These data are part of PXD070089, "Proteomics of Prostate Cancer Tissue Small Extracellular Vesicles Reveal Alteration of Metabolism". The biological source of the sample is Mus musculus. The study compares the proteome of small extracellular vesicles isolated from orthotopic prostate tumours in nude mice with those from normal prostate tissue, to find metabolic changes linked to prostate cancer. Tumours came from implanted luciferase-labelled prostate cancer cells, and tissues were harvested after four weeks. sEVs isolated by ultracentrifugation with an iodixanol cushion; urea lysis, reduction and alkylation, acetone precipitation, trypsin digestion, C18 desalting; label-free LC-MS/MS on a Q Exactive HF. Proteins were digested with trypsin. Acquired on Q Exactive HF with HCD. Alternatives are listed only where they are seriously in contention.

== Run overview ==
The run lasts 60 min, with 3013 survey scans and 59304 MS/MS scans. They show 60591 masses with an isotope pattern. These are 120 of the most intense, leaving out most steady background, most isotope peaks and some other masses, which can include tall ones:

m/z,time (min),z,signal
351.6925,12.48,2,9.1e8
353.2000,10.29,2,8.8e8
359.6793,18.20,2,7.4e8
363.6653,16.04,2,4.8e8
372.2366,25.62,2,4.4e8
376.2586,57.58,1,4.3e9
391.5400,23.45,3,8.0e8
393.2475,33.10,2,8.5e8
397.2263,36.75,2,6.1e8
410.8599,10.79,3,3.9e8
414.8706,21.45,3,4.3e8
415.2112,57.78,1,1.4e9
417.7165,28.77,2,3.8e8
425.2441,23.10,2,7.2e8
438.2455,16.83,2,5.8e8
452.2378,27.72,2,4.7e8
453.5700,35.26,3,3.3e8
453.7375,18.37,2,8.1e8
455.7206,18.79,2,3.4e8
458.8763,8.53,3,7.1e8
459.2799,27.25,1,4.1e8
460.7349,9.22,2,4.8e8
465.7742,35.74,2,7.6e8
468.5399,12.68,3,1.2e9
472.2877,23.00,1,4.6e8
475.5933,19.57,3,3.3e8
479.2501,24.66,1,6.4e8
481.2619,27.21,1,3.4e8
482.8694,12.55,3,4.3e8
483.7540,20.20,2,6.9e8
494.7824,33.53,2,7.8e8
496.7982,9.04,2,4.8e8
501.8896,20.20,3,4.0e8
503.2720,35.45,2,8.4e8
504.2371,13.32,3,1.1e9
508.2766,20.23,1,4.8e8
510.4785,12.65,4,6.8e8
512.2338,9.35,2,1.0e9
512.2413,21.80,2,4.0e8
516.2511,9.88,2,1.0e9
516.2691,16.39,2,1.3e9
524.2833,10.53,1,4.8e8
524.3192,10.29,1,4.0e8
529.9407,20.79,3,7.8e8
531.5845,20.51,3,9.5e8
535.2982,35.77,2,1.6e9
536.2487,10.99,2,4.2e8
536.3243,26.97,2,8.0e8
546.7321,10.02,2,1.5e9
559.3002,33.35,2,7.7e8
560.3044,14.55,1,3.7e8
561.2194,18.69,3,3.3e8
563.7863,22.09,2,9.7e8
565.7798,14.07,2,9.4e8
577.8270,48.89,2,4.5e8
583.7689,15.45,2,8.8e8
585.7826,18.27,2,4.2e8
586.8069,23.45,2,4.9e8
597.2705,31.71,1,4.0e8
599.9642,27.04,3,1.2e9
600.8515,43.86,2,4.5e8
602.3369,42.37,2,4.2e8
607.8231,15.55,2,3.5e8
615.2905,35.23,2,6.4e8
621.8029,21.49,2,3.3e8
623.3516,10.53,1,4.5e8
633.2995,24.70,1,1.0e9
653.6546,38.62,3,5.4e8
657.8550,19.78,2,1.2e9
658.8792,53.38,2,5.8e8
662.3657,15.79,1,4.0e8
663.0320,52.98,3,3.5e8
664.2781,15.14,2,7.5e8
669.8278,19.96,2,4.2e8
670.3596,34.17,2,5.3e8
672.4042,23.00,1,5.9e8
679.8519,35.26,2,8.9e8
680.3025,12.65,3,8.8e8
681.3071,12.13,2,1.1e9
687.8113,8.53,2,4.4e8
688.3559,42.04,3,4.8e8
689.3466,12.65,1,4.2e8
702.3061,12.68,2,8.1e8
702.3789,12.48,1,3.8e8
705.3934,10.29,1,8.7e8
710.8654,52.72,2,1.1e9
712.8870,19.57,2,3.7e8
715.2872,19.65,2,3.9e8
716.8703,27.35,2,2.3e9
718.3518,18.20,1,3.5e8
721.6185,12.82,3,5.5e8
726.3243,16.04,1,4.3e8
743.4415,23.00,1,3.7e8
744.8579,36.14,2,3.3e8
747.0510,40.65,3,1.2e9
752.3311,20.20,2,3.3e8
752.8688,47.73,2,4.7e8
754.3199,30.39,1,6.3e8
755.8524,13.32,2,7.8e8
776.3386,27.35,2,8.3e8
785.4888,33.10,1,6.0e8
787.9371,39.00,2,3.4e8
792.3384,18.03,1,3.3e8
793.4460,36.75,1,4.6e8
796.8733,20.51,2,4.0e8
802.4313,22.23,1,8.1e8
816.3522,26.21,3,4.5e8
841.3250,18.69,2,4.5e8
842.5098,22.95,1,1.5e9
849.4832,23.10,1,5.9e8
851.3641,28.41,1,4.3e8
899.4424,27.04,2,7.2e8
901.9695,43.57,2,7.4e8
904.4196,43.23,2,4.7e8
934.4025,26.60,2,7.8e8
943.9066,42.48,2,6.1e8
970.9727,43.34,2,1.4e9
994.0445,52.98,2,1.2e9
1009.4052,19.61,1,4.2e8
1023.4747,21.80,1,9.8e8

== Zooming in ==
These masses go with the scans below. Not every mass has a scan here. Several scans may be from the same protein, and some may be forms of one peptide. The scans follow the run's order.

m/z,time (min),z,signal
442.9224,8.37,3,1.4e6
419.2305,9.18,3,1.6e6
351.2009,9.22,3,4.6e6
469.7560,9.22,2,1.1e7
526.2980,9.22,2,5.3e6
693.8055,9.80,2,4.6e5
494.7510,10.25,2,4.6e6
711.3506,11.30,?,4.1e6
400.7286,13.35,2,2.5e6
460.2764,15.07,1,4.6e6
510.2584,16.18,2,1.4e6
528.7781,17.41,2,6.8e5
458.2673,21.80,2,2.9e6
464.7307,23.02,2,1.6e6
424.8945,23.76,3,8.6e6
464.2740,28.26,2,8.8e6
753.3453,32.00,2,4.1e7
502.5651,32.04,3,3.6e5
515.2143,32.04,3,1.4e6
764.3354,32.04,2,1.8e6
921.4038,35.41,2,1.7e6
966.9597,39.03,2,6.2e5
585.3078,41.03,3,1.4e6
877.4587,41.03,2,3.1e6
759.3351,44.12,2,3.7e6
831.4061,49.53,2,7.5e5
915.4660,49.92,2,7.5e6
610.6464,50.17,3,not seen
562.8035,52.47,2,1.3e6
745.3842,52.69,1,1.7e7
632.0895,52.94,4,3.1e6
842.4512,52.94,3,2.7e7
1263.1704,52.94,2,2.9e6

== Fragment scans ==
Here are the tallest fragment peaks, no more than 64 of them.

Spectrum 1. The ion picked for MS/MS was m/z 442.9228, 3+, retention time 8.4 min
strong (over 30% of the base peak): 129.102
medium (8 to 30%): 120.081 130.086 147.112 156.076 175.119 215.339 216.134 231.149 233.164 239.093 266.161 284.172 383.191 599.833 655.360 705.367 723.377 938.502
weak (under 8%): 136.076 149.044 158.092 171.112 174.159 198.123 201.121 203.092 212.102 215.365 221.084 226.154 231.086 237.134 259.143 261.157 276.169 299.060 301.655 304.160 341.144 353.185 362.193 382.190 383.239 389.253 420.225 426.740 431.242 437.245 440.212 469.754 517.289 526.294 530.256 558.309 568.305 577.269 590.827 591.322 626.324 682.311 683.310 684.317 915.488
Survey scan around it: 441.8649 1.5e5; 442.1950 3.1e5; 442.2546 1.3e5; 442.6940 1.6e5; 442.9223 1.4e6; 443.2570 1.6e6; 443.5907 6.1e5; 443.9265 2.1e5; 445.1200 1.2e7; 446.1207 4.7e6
Peak identities: y1 +K at 147.112, y2 +H at 284.172, y3 +V at 383.239, y5 +NE at 626.324, y6 +P at 723.377, y6(2+) at 362.193, y8 +SK at 938.502, y8(2+) at 469.754, y9(2+) +I at 526.294, y10(2+) +F at 599.833, b2 +KF at 276.169, b3 +I at 389.253, b10(2+) at 590.827, y1-H2O at 129.102, y1-NH3 at 130.086, y2-H2O at 266.161, y6-H2O at 705.367, y6-H2O(2+) at 353.185, y9-H2O(2+) at 517.289, y10-NH3(2+) at 591.322, b2-NH3 at 259.143, parent-NH3(3+) at 437.245, int PNE at 341.144, int PNEV at 440.212, int PNEVH at 577.269, F immonium at 120.081
Top candidate: KFISKPNEVHK
Reliability: confident
Next best: -
Protein: Immunoglobulin heavy constant mu (Ighm, P01872)

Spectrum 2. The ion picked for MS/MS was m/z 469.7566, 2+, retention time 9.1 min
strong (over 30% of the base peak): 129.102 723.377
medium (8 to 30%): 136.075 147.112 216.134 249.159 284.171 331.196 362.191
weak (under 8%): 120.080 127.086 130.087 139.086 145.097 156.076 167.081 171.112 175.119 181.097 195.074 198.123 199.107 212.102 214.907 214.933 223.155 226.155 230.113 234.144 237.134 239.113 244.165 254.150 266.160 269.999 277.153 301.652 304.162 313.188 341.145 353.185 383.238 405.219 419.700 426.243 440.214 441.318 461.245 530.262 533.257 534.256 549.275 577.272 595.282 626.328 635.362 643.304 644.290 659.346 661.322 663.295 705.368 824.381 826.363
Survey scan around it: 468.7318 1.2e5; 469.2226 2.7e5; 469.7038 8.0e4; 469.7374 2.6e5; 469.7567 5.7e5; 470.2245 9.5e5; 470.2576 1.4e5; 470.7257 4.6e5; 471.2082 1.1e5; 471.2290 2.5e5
Compared with scan 1, the neutral mass is about 388.25 Da lighter. The peaks in common include that scan's y1, y2, y3, y5, y6 and y6(2+).
Peak identities: y1 +K at 147.112, y2 +H at 284.171, y3 +V at 383.238, y5 +NE at 626.328, y6 +P at 723.377, y6(2+) at 362.191, y7(2+) +K at 426.243, b2 +SK at 216.134, b3 +P at 313.188, y1-H2O at 129.102, y1-NH3 at 130.087, y2-H2O at 266.160, y6-H2O at 705.368, y6-H2O(2+) at 353.185, b2-H2O at 198.123, b2-NH3 at 199.107, parent-NH3(2+) at 461.245, int PNE at 341.145, int PNEV at 440.214, int PNEVH at 577.272
Top candidate: SKPNEVHK
Reliability: confident
Next best: -
Protein: Immunoglobulin heavy constant mu (Ighm, P01872)

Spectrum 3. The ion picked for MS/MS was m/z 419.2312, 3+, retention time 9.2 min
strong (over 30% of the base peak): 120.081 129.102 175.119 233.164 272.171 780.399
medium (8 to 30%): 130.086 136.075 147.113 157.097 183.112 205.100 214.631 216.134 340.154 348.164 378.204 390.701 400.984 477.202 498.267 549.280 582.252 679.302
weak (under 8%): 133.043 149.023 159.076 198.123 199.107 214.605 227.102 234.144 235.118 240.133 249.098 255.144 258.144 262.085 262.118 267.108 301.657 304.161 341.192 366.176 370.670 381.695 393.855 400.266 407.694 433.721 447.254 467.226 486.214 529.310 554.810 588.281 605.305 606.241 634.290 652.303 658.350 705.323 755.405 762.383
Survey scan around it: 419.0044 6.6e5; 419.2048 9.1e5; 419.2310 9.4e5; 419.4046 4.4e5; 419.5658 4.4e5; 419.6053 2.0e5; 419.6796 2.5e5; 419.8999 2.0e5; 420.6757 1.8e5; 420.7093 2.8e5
Peak identities: y1 +K at 147.113, y2 +H(cam) at 341.192, y6 at 780.399, y6(2+) at 390.701, y8(2+) +SK at 498.267, y9(2+) +I at 554.810, y1-H2O at 129.102, y1-NH3 at 130.086, y6-H2O at 762.383, y6-H2O(2+) at 381.695, a2 at 233.164, int PNEVH(cam) at 634.290, F immonium at 120.081
Top candidate: FISKPNEVH(cam)K
Reliability: likely
Next best: -
Protein: Immunoglobulin heavy constant mu (Ighm, P01872), if the peptide is right

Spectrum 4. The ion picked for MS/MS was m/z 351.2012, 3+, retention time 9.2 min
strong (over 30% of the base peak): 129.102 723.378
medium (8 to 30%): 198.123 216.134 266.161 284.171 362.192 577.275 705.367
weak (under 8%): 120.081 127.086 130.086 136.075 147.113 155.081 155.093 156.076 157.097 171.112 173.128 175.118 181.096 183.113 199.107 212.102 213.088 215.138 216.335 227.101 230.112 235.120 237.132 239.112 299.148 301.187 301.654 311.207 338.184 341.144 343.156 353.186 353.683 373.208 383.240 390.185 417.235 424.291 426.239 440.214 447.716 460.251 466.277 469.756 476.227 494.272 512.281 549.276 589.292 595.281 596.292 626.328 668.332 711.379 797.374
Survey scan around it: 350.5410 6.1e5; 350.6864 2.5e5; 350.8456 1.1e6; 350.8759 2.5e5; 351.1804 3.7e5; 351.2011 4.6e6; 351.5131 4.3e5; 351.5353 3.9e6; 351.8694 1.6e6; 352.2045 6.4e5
Compared with scan 2, this peptide measures about 113.08 Da heavier. The two peak together, so the shorter may have broken off the longer in the ion source. The peaks in common include scan 2's y1, y2, y3, y5, y6, y6(2+) and y7(2+).
Peak identities: y1 +K at 147.113, y2 +H at 284.171, y3 +V at 383.240, y4 +E at 512.281, y5 +N at 626.328, y6 +P at 723.378, y6(2+) at 362.192, y7(2+) +K at 426.239, y8(2+) +S at 469.756, y1-H2O at 129.102, y1-NH3 at 130.086, y2-H2O at 266.161, y4-H2O at 494.272, y6-H2O at 705.367, y6-H2O(2+) at 353.186, y6-NH3(2+) at 353.683, y7-H2O(2+) at 417.235, b2-H2O at 183.113, b3-H2O at 311.207, a2 at 173.128, int PNE at 341.144, int PNEV at 440.214, int PNEVH at 577.275
Top candidate: ISKPNEVHK
Reliability: confident
Next best: -
Protein: Immunoglobulin heavy constant mu (Ighm, P01872)

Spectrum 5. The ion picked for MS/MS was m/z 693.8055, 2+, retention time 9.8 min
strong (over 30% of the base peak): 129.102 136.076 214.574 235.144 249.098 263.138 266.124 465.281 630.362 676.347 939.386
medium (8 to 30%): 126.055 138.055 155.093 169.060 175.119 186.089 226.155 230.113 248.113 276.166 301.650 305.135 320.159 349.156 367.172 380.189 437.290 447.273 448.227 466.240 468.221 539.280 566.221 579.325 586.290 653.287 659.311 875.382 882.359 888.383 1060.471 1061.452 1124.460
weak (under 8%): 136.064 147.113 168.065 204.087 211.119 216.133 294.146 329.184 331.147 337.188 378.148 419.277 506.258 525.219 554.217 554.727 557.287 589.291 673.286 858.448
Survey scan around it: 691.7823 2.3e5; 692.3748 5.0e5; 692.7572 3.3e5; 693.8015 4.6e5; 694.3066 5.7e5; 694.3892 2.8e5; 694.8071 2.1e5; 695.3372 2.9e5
Peak identities: y1 +R at 175.119, y2 +T at 276.166, y4 +TQ(deam) at 506.258, y5 +M(ox) at 653.287, y8 +GGD at 882.359, y9 +G at 939.386, y11 +GQ at 1124.460, b2 +VY at 263.138, b3 +G at 320.159, y5-CH4SO at 589.291, y9-CH4SO at 875.382, y10-H2O(2+) at 525.219, y11-NH3(2+) at 554.217, a2 at 235.144, Y immonium at 136.076
Top candidate: VYGQGGGDM(ox)TQ(deam)TR
Reliability: confident
Next best: -
Protein: Svs2 protein (Semg1, Q3B802)

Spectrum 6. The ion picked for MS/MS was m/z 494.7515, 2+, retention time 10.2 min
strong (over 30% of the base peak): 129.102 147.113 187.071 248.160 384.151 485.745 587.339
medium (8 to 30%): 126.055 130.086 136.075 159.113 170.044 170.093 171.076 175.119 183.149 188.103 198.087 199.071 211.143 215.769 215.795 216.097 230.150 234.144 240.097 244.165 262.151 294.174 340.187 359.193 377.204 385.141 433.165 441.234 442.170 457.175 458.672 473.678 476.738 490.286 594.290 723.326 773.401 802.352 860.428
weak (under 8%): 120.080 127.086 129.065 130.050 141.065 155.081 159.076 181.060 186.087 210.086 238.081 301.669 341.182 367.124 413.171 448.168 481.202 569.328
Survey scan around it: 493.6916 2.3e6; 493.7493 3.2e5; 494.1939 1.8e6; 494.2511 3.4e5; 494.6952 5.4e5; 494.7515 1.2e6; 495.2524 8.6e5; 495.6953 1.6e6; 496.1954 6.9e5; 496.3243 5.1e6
Peak identities: y1 +K at 147.113, y2 +T at 248.160, y3 +E at 377.204, y4 +L at 490.286, y5 +P at 587.339, y5(2+) at 294.174, y7 +GE at 773.401, y8 +S at 860.428, b2 +QS at 216.097, y1-H2O at 129.102, y1-NH3 at 130.086, y2-H2O at 230.150, y3-H2O at 359.193, y5-H2O at 569.328, b2-H2O at 198.087, b2-NH3 at 199.071, b4-H2O at 384.151, b5-H2O at 481.202, b6-H2O at 594.290, b7-H2O at 723.326, a2 at 188.103, parent-H2O(2+) at 485.745, int GE-CO at 159.076, int PL-CO at 183.149, int GE at 187.071, int PL at 211.143, int EPL at 340.187, int PLET at 441.234
Top candidate: QSGEPLETK
Reliability: confident
Next best: -
Protein: Immunoglobulin heavy constant mu (Ighm, P01872)

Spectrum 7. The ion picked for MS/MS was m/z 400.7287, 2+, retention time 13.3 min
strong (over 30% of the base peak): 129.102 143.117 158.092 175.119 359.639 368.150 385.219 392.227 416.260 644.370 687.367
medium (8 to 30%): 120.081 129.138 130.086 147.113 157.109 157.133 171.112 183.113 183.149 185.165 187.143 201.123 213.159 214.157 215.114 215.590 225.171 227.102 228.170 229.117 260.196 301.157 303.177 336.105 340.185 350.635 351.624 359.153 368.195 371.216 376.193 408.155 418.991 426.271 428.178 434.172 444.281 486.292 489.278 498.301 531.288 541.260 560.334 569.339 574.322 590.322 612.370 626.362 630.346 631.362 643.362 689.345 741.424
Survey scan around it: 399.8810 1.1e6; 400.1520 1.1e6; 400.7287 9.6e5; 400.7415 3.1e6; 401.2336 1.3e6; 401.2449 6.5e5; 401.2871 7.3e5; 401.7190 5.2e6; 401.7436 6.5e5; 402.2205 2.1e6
Peak identities: y1 +K at 147.113, y2 +I at 260.196, y4 +PE at 486.292, y6 +GS at 630.346, y7 +G at 687.367, b2 +IG at 171.112, b6 at 541.260, y1-H2O at 129.102, y1-NH3 at 130.086, a2 at 143.117
Top candidate: IGGSPEIK
Reliability: likely
Next best: -

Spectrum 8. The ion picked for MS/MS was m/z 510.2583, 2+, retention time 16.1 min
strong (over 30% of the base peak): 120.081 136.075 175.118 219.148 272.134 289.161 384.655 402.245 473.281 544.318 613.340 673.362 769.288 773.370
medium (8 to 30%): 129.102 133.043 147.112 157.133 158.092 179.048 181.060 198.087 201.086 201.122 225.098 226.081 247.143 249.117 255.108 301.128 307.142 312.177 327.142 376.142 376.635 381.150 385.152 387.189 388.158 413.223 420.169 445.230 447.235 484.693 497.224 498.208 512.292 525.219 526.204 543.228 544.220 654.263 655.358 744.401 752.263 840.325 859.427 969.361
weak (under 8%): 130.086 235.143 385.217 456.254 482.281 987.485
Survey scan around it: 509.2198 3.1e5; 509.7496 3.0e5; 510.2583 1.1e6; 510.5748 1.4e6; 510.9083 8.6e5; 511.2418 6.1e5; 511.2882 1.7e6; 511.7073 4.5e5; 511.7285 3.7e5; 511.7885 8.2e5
Peak identities: y1 +R at 175.118, y2 +H at 312.177, y3 +T at 413.223, y4 +V at 512.292, y5 +T at 613.340, y6 +C(cam) at 773.370, y6(2+) at 387.189, b2 +FV at 247.143, y1-NH3 at 158.092, a2 at 219.148, F immonium at 120.081, C(cam) immonium at 133.043
Top candidate: FVC(cam)TVTHR
Reliability: confident
Next best: -
Protein: Immunoglobulin heavy constant mu (Ighm, P01872)

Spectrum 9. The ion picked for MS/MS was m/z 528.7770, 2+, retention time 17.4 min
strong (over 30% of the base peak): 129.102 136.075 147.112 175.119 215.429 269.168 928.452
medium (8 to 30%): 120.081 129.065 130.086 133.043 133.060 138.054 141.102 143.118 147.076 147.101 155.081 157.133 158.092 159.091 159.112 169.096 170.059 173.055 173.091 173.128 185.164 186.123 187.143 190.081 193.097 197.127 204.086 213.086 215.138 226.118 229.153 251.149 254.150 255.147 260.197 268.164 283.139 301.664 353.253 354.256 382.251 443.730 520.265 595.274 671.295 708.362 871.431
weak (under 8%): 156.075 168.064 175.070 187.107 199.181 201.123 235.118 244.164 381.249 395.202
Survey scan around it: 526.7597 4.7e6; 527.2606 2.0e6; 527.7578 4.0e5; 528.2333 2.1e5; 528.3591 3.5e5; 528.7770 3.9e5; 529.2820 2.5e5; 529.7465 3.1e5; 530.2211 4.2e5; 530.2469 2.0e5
Peak identities: y1 +R at 175.119, y4 +EQY at 595.274, y5 +L at 708.362, y6 +Y at 871.431, y7 +G at 928.452, b2 +KG at 186.123, y1-NH3 at 158.092, b2-NH3 at 169.096, parent-NH3(2+) at 520.265, Y immonium at 136.075
Top candidate: KGYLEQYR
Reliability: confident
Next best: -
Protein: Svs2 protein (Semg1, Q3B802)

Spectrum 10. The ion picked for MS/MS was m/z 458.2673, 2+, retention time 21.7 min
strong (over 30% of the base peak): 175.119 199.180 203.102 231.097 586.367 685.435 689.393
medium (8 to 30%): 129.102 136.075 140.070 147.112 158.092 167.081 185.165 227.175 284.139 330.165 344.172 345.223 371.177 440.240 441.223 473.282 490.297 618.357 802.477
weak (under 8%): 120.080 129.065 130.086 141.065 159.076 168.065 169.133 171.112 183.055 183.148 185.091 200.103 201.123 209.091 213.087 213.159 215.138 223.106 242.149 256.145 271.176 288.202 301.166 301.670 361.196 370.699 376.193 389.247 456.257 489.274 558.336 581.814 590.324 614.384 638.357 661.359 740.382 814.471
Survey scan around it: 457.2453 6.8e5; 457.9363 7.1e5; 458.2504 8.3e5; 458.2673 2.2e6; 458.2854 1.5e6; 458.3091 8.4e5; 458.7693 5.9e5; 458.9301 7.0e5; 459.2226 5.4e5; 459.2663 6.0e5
Peak identities: y1 +R at 175.119, y2 +I at 288.202, y3 +G at 345.223, y4 +Q at 473.282, y5 +I at 586.367, y6 +V at 685.435, y7 +E at 814.471, b2 +TE at 231.097, b3 +V at 330.165, y1-NH3 at 158.092, y2-NH3 at 271.176, y4-NH3 at 456.257, b2-H2O at 213.087, a2 at 203.102, int GI at 171.112, int VI-CO at 185.165, int VI at 213.159, int IQ at 242.149
Top candidate: TEVIQGIR
Reliability: confident
Next best: -
Protein: Immunoglobulin heavy constant mu (Ighm, P01872)

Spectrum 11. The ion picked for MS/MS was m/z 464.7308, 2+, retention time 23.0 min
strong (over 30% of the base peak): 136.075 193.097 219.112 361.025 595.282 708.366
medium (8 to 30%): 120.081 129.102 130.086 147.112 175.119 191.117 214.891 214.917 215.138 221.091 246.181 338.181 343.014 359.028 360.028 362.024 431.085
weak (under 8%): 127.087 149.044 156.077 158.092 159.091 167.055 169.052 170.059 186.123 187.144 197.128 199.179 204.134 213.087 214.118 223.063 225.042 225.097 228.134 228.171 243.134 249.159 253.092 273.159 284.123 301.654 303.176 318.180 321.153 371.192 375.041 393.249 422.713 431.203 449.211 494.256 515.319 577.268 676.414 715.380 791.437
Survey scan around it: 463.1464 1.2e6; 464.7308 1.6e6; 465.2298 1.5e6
Against scan 9, this peptide measures about 128.09 Da lighter. The peaks in common include scan 9's y1, y4 and y5.
Peak identities: y1 +R at 175.119, y2 +Y at 338.181, y4 +EQ at 595.282, y5 +L at 708.366, b2 +GY at 221.091, y1-NH3 at 158.092, y2-NH3 at 321.153, y3-NH3 at 449.211, y4-H2O at 577.268, a2 at 193.097, int LE-CO at 215.138, int LE at 243.134, int LEQ at 371.192, Y immonium at 136.075
Top candidate: GYLEQYR
Reliability: probable
Next best: -
Protein: Svs2 protein (Semg1, Q3B802)

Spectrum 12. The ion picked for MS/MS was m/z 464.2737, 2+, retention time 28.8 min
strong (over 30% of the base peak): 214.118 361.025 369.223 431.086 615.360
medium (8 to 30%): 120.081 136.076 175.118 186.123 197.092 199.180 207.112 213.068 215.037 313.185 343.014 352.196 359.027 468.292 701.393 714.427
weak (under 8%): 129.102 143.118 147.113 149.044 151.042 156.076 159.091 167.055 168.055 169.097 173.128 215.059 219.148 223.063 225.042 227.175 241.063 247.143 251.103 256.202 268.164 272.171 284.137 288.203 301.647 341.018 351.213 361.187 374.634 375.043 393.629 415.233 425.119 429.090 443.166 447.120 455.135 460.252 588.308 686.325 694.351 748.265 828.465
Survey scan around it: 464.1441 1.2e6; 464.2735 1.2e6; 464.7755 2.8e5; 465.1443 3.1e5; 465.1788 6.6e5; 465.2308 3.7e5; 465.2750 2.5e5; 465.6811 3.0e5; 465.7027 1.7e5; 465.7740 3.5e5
Peak identities: y1 +R at 175.118, y2 +P at 272.171, y3 +P at 369.223, y4 +V at 468.292, y5 +F at 615.360, y6 +V at 714.427, y7 +N at 828.465, b2 +VN at 214.118, b3 +V at 313.185, b4 +F at 460.252, y3-H2O at 351.213, y3-NH3 at 352.196, b2-NH3 at 197.092, a2 at 186.123, int VF-CO at 219.148, int VF at 247.143, int NVF at 361.187, F immonium at 120.081
Top candidate: VNVFVPPR
Reliability: confident
Next best: -
Protein: Immunoglobulin heavy constant mu (Ighm, P01872)

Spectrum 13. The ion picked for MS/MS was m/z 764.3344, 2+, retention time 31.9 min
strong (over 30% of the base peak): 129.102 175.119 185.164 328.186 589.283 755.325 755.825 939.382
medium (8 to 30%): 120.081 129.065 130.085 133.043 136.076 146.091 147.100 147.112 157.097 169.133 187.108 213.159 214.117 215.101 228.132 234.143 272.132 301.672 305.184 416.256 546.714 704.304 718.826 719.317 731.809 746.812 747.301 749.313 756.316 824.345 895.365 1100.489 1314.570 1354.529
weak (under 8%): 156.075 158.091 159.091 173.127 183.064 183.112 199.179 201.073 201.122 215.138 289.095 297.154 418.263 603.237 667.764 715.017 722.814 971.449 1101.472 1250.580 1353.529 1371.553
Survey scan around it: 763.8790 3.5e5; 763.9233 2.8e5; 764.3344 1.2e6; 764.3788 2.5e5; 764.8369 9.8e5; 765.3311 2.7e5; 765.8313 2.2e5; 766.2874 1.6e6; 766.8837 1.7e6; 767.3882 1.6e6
Peak identities: none
Top candidate: no reliable match

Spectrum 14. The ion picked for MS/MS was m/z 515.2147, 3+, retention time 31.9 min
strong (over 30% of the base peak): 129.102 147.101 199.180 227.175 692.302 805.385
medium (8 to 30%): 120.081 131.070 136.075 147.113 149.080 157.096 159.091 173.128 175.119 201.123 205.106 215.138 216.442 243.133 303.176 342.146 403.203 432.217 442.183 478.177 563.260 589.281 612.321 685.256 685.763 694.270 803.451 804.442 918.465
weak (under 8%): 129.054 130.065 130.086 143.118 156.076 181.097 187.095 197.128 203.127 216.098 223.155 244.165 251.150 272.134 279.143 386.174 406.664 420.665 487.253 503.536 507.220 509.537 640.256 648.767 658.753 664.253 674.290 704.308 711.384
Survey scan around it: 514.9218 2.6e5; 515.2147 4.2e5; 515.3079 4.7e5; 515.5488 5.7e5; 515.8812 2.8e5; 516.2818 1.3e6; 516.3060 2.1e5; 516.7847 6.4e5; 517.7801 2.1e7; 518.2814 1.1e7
Peak identities: y1 +R at 175.119, y3 +NN at 403.203, y4 +W at 589.281, y5 +D at 704.308, y10(2+) at 658.753, y11(2+) +A at 694.270, b2 +GV at 157.096, y2-NH3 at 272.134, y3-NH3 at 386.174, a2 at 129.102, parent-NH3(3+) at 509.537, W immonium at 159.091
Top candidate: GVASVC(cam)VEDWNNR and a calcium ion in place of two protons (+37.947 Da), position not fixed by the fragments
Reliability: probable
Next best: -
Protein: Immunoglobulin heavy constant mu (Ighm, P01872)

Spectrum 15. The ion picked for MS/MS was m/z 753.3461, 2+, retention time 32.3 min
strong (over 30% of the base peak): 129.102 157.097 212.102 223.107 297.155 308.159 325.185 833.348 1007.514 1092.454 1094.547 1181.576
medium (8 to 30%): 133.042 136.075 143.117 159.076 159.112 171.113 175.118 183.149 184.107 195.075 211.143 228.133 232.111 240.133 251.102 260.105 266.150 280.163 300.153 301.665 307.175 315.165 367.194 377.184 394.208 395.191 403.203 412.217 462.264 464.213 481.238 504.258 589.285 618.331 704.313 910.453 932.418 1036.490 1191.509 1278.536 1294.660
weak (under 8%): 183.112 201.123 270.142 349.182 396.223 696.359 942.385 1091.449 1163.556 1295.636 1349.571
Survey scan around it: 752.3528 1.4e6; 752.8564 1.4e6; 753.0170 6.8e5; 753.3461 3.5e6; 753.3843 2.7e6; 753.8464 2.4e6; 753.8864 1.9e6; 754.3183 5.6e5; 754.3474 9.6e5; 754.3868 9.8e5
Relative to scan 14, the neutral mass is about 37.94 Da lighter. Recurring here: scan 14's b2, y1, y3, y4 and y5.
Peak identities: y1 +R at 175.118, y3 +NN at 403.203, y4 +W at 589.285, y5 +D at 704.313, y6 +E at 833.348, y7 +V at 932.418, y8 +C(cam) at 1092.454, y9 +V at 1191.509, y10 +S at 1278.536, y11 +A at 1349.571, b2 +GV at 157.097, b3 +A at 228.133, b4 +S at 315.165, b4-H2O at 297.155, b5-H2O at 396.223, a2 at 129.102, C(cam) immonium at 133.042
Top candidate: GVASVC(cam)VEDWNNR
Reliability: confident
Next best: -
Protein: Immunoglobulin heavy constant mu (Ighm, P01872)

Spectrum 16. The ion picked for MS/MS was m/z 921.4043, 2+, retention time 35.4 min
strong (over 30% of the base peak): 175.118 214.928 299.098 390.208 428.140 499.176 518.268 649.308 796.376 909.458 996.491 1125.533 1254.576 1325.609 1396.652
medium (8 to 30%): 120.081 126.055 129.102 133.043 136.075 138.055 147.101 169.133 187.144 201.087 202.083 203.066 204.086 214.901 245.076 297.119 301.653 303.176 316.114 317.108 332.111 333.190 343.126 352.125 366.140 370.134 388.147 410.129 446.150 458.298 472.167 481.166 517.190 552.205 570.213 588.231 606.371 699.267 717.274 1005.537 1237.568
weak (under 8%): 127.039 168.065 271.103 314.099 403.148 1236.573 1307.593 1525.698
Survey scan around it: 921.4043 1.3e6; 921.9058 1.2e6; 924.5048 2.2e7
Peak identities: y1 +R at 175.118, y2 +Q at 303.176, y3 +S at 390.208, y4 +Q at 518.268, y5 +M at 649.308, y6 +F at 796.376, y7 +L at 909.458, y8 +S at 996.491, y9 +E at 1125.533, y10 +E at 1254.576, y11 +A at 1325.609, y12 +A at 1396.652, y13 +E at 1525.698, b3 +GGS at 202.083, b4 +D at 317.108, b5 +E at 446.150, b6 +A at 517.190, b7 +A at 588.231, b8 +E at 717.274, y10-H2O at 1236.573, y11-H2O at 1307.593, b4-H2O at 299.098, b5-H2O at 428.140, b6-H2O at 499.176, b7-H2O at 570.213, int EA at 201.087, int SD at 203.066, int DE at 245.076, int SDE-H2O at 314.099, int DEA at 316.114, int SDE at 332.111, int SDEA at 403.148, F immonium at 120.081, y10-H2O+i at 1237.568
Top candidate: GGSDEAAEESLFMQSQR
Reliability: confident
Next best: -
Protein: Svs2 protein (Semg1, Q3B802)

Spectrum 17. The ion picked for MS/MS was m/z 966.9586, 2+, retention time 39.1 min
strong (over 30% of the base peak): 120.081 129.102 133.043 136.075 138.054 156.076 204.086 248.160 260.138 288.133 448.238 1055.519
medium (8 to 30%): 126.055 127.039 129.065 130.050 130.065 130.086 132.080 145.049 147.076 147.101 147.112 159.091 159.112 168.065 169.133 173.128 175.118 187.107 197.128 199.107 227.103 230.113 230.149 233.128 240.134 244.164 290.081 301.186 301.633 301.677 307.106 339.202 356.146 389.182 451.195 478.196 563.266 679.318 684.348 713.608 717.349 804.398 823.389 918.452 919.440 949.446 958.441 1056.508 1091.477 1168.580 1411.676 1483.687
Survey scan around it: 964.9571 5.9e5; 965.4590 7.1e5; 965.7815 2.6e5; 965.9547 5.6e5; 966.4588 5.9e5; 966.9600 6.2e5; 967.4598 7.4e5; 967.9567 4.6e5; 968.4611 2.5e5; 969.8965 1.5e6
Peak identities: y1 +K at 147.112, y2 +T at 248.160, y4 +AE at 448.238, y5 +D at 563.266, y7 +LQ at 804.398, y8 +N at 918.452, y9 +H at 1055.519, y10 +I at 1168.580, y12 +NE at 1411.676, y14(2+) +YA at 823.389, b2 +TW at 288.133, b3 +Y at 451.195, y1-H2O at 129.102, y1-NH3 at 130.086, y2-H2O at 230.149, a2 at 260.138, parent-NH3(2+) at 958.441, Y immonium at 136.075, W immonium at 159.091
Top candidate: TWYANEIHNLQDAETK
Reliability: confident
Next best: -
Protein: Prostate and testis expressed 6 (Pate6, Q9CQB8)

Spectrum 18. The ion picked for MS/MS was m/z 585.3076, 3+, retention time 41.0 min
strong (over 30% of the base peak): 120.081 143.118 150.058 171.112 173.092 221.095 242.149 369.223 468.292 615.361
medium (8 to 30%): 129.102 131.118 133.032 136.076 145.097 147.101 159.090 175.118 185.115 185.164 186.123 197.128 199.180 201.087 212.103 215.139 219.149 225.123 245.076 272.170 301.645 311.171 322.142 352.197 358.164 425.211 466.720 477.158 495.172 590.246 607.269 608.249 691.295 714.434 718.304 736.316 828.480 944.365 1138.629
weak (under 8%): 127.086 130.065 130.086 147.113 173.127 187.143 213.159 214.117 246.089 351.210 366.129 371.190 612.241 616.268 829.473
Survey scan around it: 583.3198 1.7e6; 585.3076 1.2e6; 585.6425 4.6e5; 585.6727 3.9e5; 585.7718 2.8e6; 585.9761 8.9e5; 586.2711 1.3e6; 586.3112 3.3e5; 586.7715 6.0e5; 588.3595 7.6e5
Compared with scan 12, this peptide measures about 826.37 Da heavier. Recurring here: scan 12's y1, y2, y3, y4, y5, y6 and y7.
Peak identities: y1 +R at 175.118, y2 +P at 272.170, y3 +P at 369.223, y3(2+) at 185.115, y4 +V at 468.292, y5 +F at 615.361, y6 +V at 714.434, y7 +N at 828.480, y10 +PNV at 1138.629, b2 +AV at 171.112, b3 +A at 242.149, b4 +E at 371.190, b6 +MN at 616.268, y3-H2O at 351.210, y3-NH3 at 352.197, a2 at 143.118, int AE-CO at 173.092, int NV-CO at 186.123, int VP at 197.128, int AE at 201.087, int NP at 212.103, int NV at 214.117, int MN at 246.089, int PNV at 311.171, int NPNV at 425.211, F immonium at 120.081
Top candidate: AVAEMNPNVNVFVPPR
Reliability: confident
Next best: -
Protein: Immunoglobulin heavy constant mu (Ighm, P01872)

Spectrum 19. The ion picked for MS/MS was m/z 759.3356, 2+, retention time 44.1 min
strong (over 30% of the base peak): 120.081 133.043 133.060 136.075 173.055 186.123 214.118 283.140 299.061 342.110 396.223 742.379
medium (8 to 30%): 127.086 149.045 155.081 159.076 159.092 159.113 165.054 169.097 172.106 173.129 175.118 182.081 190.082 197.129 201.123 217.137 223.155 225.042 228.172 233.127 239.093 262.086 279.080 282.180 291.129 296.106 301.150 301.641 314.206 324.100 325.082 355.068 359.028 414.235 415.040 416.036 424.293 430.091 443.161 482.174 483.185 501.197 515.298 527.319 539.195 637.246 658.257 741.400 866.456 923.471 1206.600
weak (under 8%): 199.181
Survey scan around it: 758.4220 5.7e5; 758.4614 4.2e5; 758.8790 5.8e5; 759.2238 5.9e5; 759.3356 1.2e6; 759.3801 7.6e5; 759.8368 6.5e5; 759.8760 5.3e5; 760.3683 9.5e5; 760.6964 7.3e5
Peak identities: y1 +Y at 182.081, y2 +C(cam) at 342.110, y3 +T at 443.161, y6 +TGG at 658.257, b2 +NV at 214.118, b3 +S at 301.150, b4 +L at 414.235, b5 +I at 527.319, y2-H2O at 324.100, y4-H2O at 482.174, y5-H2O at 539.195, b3-H2O at 283.140, b4-H2O at 396.223, a2 at 186.123, int TG at 159.076, int SL-CO at 173.129, int SL at 201.123, int TC(cam) at 262.086, int SLI at 314.206, C(cam) immonium at 133.043, Y immonium at 136.075
Top candidate: NVSLIMSDTGGTC(cam)Y
Reliability: confident
Next best: -
Protein: Immunoglobulin heavy constant mu (Ighm, P01872)

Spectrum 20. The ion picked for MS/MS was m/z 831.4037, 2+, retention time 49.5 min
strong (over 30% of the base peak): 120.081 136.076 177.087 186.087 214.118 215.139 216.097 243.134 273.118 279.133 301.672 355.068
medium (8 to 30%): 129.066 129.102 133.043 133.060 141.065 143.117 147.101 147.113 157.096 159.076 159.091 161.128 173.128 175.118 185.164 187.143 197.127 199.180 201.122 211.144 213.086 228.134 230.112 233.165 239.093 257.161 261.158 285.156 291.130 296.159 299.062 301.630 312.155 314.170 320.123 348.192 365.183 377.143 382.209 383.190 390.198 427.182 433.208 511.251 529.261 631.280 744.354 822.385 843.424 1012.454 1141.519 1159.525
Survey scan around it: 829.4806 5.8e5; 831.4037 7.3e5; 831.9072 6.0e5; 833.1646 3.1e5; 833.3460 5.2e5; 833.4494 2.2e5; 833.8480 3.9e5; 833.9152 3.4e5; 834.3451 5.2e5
Peak identities: y2 +AS at 177.087, y4 +GG at 291.130, y5 +V at 390.198, b2 +EL at 243.134, b3 +A at 314.170, b5 +SQ at 529.261, b10 at 1012.454, b11 +F at 1159.525, y2-H2O at 159.076, y3-H2O at 216.097, y4-H2O at 273.118, b3-H2O at 296.159, b4-H2O at 383.190, b5-H2O at 511.251, b11-H2O at 1141.519, a2 at 215.139, int GGA at 186.087, int VGG at 214.118, int VGGA at 285.156, int PDV at 312.155, int DGF at 320.123, int PDVD at 427.182, int DGFL at 433.208, F immonium at 120.081
Top candidate: ELASQPDVDGFLVGGAS
Reliability: confident
Next best: -
Protein: Triosephosphate isomerase (Tpi1, P17751)

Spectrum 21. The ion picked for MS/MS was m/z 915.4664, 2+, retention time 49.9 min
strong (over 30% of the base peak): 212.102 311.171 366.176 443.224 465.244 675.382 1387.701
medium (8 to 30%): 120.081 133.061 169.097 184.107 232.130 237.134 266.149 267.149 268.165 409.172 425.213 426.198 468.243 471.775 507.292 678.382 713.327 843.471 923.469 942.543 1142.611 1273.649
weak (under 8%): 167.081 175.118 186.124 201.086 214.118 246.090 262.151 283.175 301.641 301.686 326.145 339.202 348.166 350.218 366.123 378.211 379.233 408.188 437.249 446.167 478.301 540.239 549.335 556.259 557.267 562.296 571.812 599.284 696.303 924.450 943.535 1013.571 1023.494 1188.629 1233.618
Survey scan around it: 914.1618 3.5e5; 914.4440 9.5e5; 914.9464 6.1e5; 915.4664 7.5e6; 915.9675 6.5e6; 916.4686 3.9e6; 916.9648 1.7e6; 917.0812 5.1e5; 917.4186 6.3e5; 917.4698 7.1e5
Peak identities: y1 +N at 133.061, y2 +V at 232.130, y4 +PN at 443.224, y5 +N at 557.267, b3 +DLH at 366.176, b4 +V at 465.244, b5 +P at 562.296, b6 +I at 675.382, b8 +PA at 843.471, b9 +V at 942.543, b9(2+) at 471.775, b10 +A at 1013.571, b10(2+) at 507.292, b11 +E at 1142.611, b11(2+) at 571.812, b12 +M at 1273.649, b13 +N at 1387.701, y2-H2O at 214.118, y4-H2O at 425.213, y4-NH3 at 426.198, y5-NH3 at 540.239, b3-H2O at 348.166, a4 at 437.249, int PA at 169.097, int NP-CO at 184.107, int AE at 201.086, int NP at 212.102, int HV at 237.134, int MN at 246.090, int PAV at 268.165, int PNV at 311.171, int NPN at 326.145, int PAVA at 339.202, int LHV at 350.218, int PIPA at 379.233, int AEMN at 446.167, int PAVAE at 468.243, int PIPAV at 478.301, int PIPAVA at 549.335, int PAVAEM at 599.284
Top candidate: DLHVPIPAVAEMNPNVN
Reliability: confident
Next best: -
Protein: Immunoglobulin heavy constant mu (Ighm, P01872)

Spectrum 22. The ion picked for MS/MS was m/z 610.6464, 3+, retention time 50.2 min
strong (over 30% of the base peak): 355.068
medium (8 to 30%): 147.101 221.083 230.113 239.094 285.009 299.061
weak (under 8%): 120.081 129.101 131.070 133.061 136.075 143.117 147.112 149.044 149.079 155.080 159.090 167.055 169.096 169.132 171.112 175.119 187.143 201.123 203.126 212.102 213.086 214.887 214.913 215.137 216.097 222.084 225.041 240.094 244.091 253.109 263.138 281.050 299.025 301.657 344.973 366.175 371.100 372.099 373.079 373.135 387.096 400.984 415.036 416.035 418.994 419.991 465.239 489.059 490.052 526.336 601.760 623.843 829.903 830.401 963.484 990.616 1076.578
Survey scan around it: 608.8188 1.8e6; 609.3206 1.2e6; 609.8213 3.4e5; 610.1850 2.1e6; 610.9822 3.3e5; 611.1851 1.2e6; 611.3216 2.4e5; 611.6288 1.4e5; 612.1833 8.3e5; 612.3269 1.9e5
Peak identities: none
Top candidate: none found

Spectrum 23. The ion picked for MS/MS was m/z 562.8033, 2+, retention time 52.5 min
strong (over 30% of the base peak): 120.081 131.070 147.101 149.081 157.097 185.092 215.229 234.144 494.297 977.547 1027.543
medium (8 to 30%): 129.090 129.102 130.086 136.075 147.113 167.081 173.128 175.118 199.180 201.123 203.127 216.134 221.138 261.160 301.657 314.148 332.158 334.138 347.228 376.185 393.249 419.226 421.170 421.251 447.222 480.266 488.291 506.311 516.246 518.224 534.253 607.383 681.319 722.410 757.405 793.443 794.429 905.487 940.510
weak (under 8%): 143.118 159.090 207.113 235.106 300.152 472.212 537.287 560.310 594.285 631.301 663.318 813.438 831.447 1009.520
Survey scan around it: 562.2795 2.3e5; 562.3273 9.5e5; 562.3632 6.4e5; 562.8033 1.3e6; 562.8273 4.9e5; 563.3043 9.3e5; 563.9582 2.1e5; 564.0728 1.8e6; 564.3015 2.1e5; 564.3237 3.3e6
Peak identities: y1 +K at 147.113, y2 +S at 234.144, y3 +L at 347.228, y4 +F at 494.297, y5 +I at 607.383, y6 +D at 722.410, y7 +A at 793.443, y8 +F at 940.510, y9 +S at 1027.543, b2 +PS at 185.092, b3 +F at 332.158, b5 +AD at 518.224, b6 +I at 631.301, y1-H2O at 129.102, y1-NH3 at 130.086, y2-H2O at 216.134, b2-H2O at 167.081, b3-H2O at 314.148, a2 at 157.097, int LS-CO at 173.128, int LS at 201.123, int SF-CO at 207.113, int SF at 235.106, int IF at 261.160, int ADI at 300.152, int FAD at 334.138, int DIF at 376.185, int SFAD at 421.170, int FADI at 447.222, F immonium at 120.081
Top candidate: PSFADIFLSK
Reliability: confident
Next best: -
Protein: Immunoglobulin heavy constant mu (Ighm, P01872)

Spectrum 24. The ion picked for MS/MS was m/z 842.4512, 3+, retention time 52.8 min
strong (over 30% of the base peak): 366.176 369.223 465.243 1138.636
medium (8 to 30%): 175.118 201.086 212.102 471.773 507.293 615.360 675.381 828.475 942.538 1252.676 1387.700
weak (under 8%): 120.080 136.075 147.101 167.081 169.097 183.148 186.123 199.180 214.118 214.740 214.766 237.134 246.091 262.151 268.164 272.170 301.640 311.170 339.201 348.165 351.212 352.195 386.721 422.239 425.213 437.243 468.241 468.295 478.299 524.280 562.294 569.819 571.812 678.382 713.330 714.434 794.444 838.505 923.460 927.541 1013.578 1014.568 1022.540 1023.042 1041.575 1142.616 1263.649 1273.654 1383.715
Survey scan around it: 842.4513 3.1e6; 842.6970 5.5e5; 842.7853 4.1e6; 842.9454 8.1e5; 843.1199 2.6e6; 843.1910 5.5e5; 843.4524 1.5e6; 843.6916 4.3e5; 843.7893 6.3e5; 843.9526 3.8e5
Relative to scan 21, this peptide measures about 695.41 Da heavier. Shared peaks include scan 21's b9, b9(2+), b10, b10(2+), b11, b11(2+), b12 and b13. Moved by the same mass: scan 21's y1 to 828.475 (y7 here), y2 to 927.541 (y8 here), y4 to 1138.636 (y10 here), y5 to 1252.676 (y11 here).
Peak identities: y1 +R at 175.118, y2 +P at 272.170, y3 +P at 369.223, y4 +V at 468.295, y5 +F at 615.360, y6 +V at 714.434, y7 +N at 828.475, y8 +V at 927.541, y9 +N at 1041.575, y10 +P at 1138.636, y10(2+) at 569.819, y11 +N at 1252.676, y12 +M at 1383.715, b3 +DLH at 366.176, b4 +V at 465.243, b5 +P at 562.294, b6 +I at 675.381, b7(2+) +P at 386.721, b8(2+) +A at 422.239, b9 +V at 942.538, b9(2+) at 471.773, b10 +A at 1013.578, b10(2+) at 507.293, b11 +E at 1142.616, b11(2+) at 571.812, b12 +M at 1273.654, b13 +N at 1387.700, y3-H2O at 351.212, y3-NH3 at 352.195, y19-NH3(2+) at 1022.540, b3-H2O at 348.165, int PA at 169.097, int NV-CO at 186.123, int AE at 201.086, int NP at 212.102, int NV at 214.118, int HV at 237.134, int MN at 246.091, int PAV at 268.164, int PNV at 311.170, int PAVA at 339.201, int NPNV at 425.213, int PAVAE at 468.241, int PIPAV at 478.299, int PNVNV at 524.280, F immonium at 120.080, y19-NH3(2+)+i at 1023.042
Top candidate: DLHVPIPAVAEMNPNVNVFVPPR
Reliability: confident
Next best: -
Protein: Immunoglobulin heavy constant mu (Ighm, P01872)

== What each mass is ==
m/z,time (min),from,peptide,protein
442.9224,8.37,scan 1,KFISKPNEVHK,Ighm
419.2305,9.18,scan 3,FISKPNEVH(cam)K (uncertain),"Ighm, if the peptide is right"
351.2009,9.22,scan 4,ISKPNEVHK,Ighm
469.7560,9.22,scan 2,SKPNEVHK,Ighm
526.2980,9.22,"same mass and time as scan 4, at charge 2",ISKPNEVHK,Ighm
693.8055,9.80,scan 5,VYGQGGGDM(ox)TQ(deam)TR,Semg1
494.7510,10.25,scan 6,QSGEPLETK,Ighm
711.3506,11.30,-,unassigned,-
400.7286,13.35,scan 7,IGGSPEIK (uncertain),-
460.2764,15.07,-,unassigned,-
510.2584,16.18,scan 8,FVC(cam)TVTHR,Ighm
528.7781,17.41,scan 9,KGYLEQYR,Semg1
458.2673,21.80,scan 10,TEVIQGIR,Ighm
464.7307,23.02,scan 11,GYLEQYR,Semg1
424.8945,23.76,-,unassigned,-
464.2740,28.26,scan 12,VNVFVPPR,Ighm
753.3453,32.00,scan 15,GVASVC(cam)VEDWNNR,Ighm
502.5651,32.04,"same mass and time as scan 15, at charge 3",GVASVC(cam)VEDWNNR,Ighm
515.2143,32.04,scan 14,GVASVC(cam)VEDWNNR with a calcium ion in place of two protons (+37.947 Da) (unlocalised),Ighm
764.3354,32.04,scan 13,unassigned,-
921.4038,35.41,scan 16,GGSDEAAEESLFMQSQR,Semg1
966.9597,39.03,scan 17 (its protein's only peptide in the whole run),TWYANEIHNLQDAETK,Pate6 (rests on one peptide)
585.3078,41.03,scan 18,AVAEMNPNVNVFVPPR,Ighm
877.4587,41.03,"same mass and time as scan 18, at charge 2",AVAEMNPNVNVFVPPR,Ighm
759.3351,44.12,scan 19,NVSLIMSDTGGTC(cam)Y,Ighm
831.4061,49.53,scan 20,ELASQPDVDGFLVGGAS,Tpi1
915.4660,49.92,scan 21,DLHVPIPAVAEMNPNVN,Ighm
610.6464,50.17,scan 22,unassigned,-
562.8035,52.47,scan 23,PSFADIFLSK,Ighm
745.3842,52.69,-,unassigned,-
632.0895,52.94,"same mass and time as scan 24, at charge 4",DLHVPIPAVAEMNPNVNVFVPPR,Ighm
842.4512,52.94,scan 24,DLHVPIPAVAEMNPNVNVFVPPR,Ighm
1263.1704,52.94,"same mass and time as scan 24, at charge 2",DLHVPIPAVAEMNPNVNVFVPPR,Ighm

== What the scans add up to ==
- Scans 1, 2, 4, 6, 8, 10, 12, 14, 15, 18, 19, 21, 23 and 24: 13 peptides of Immunoglobulin heavy constant mu (Ighm, P01872). These scans cover residues 47-54, 98-120, 230-239, 263-271, 287-299, 302-309, 317-327 and 441-454 of its 454 residues. Scan 3 may belong here too.
- Scans 5, 9, 11 and 16: 4 peptides of Svs2 protein (Semg1, Q3B802). These scans cover residues 53-69, 71-83 and 337-344 of its 409 residues.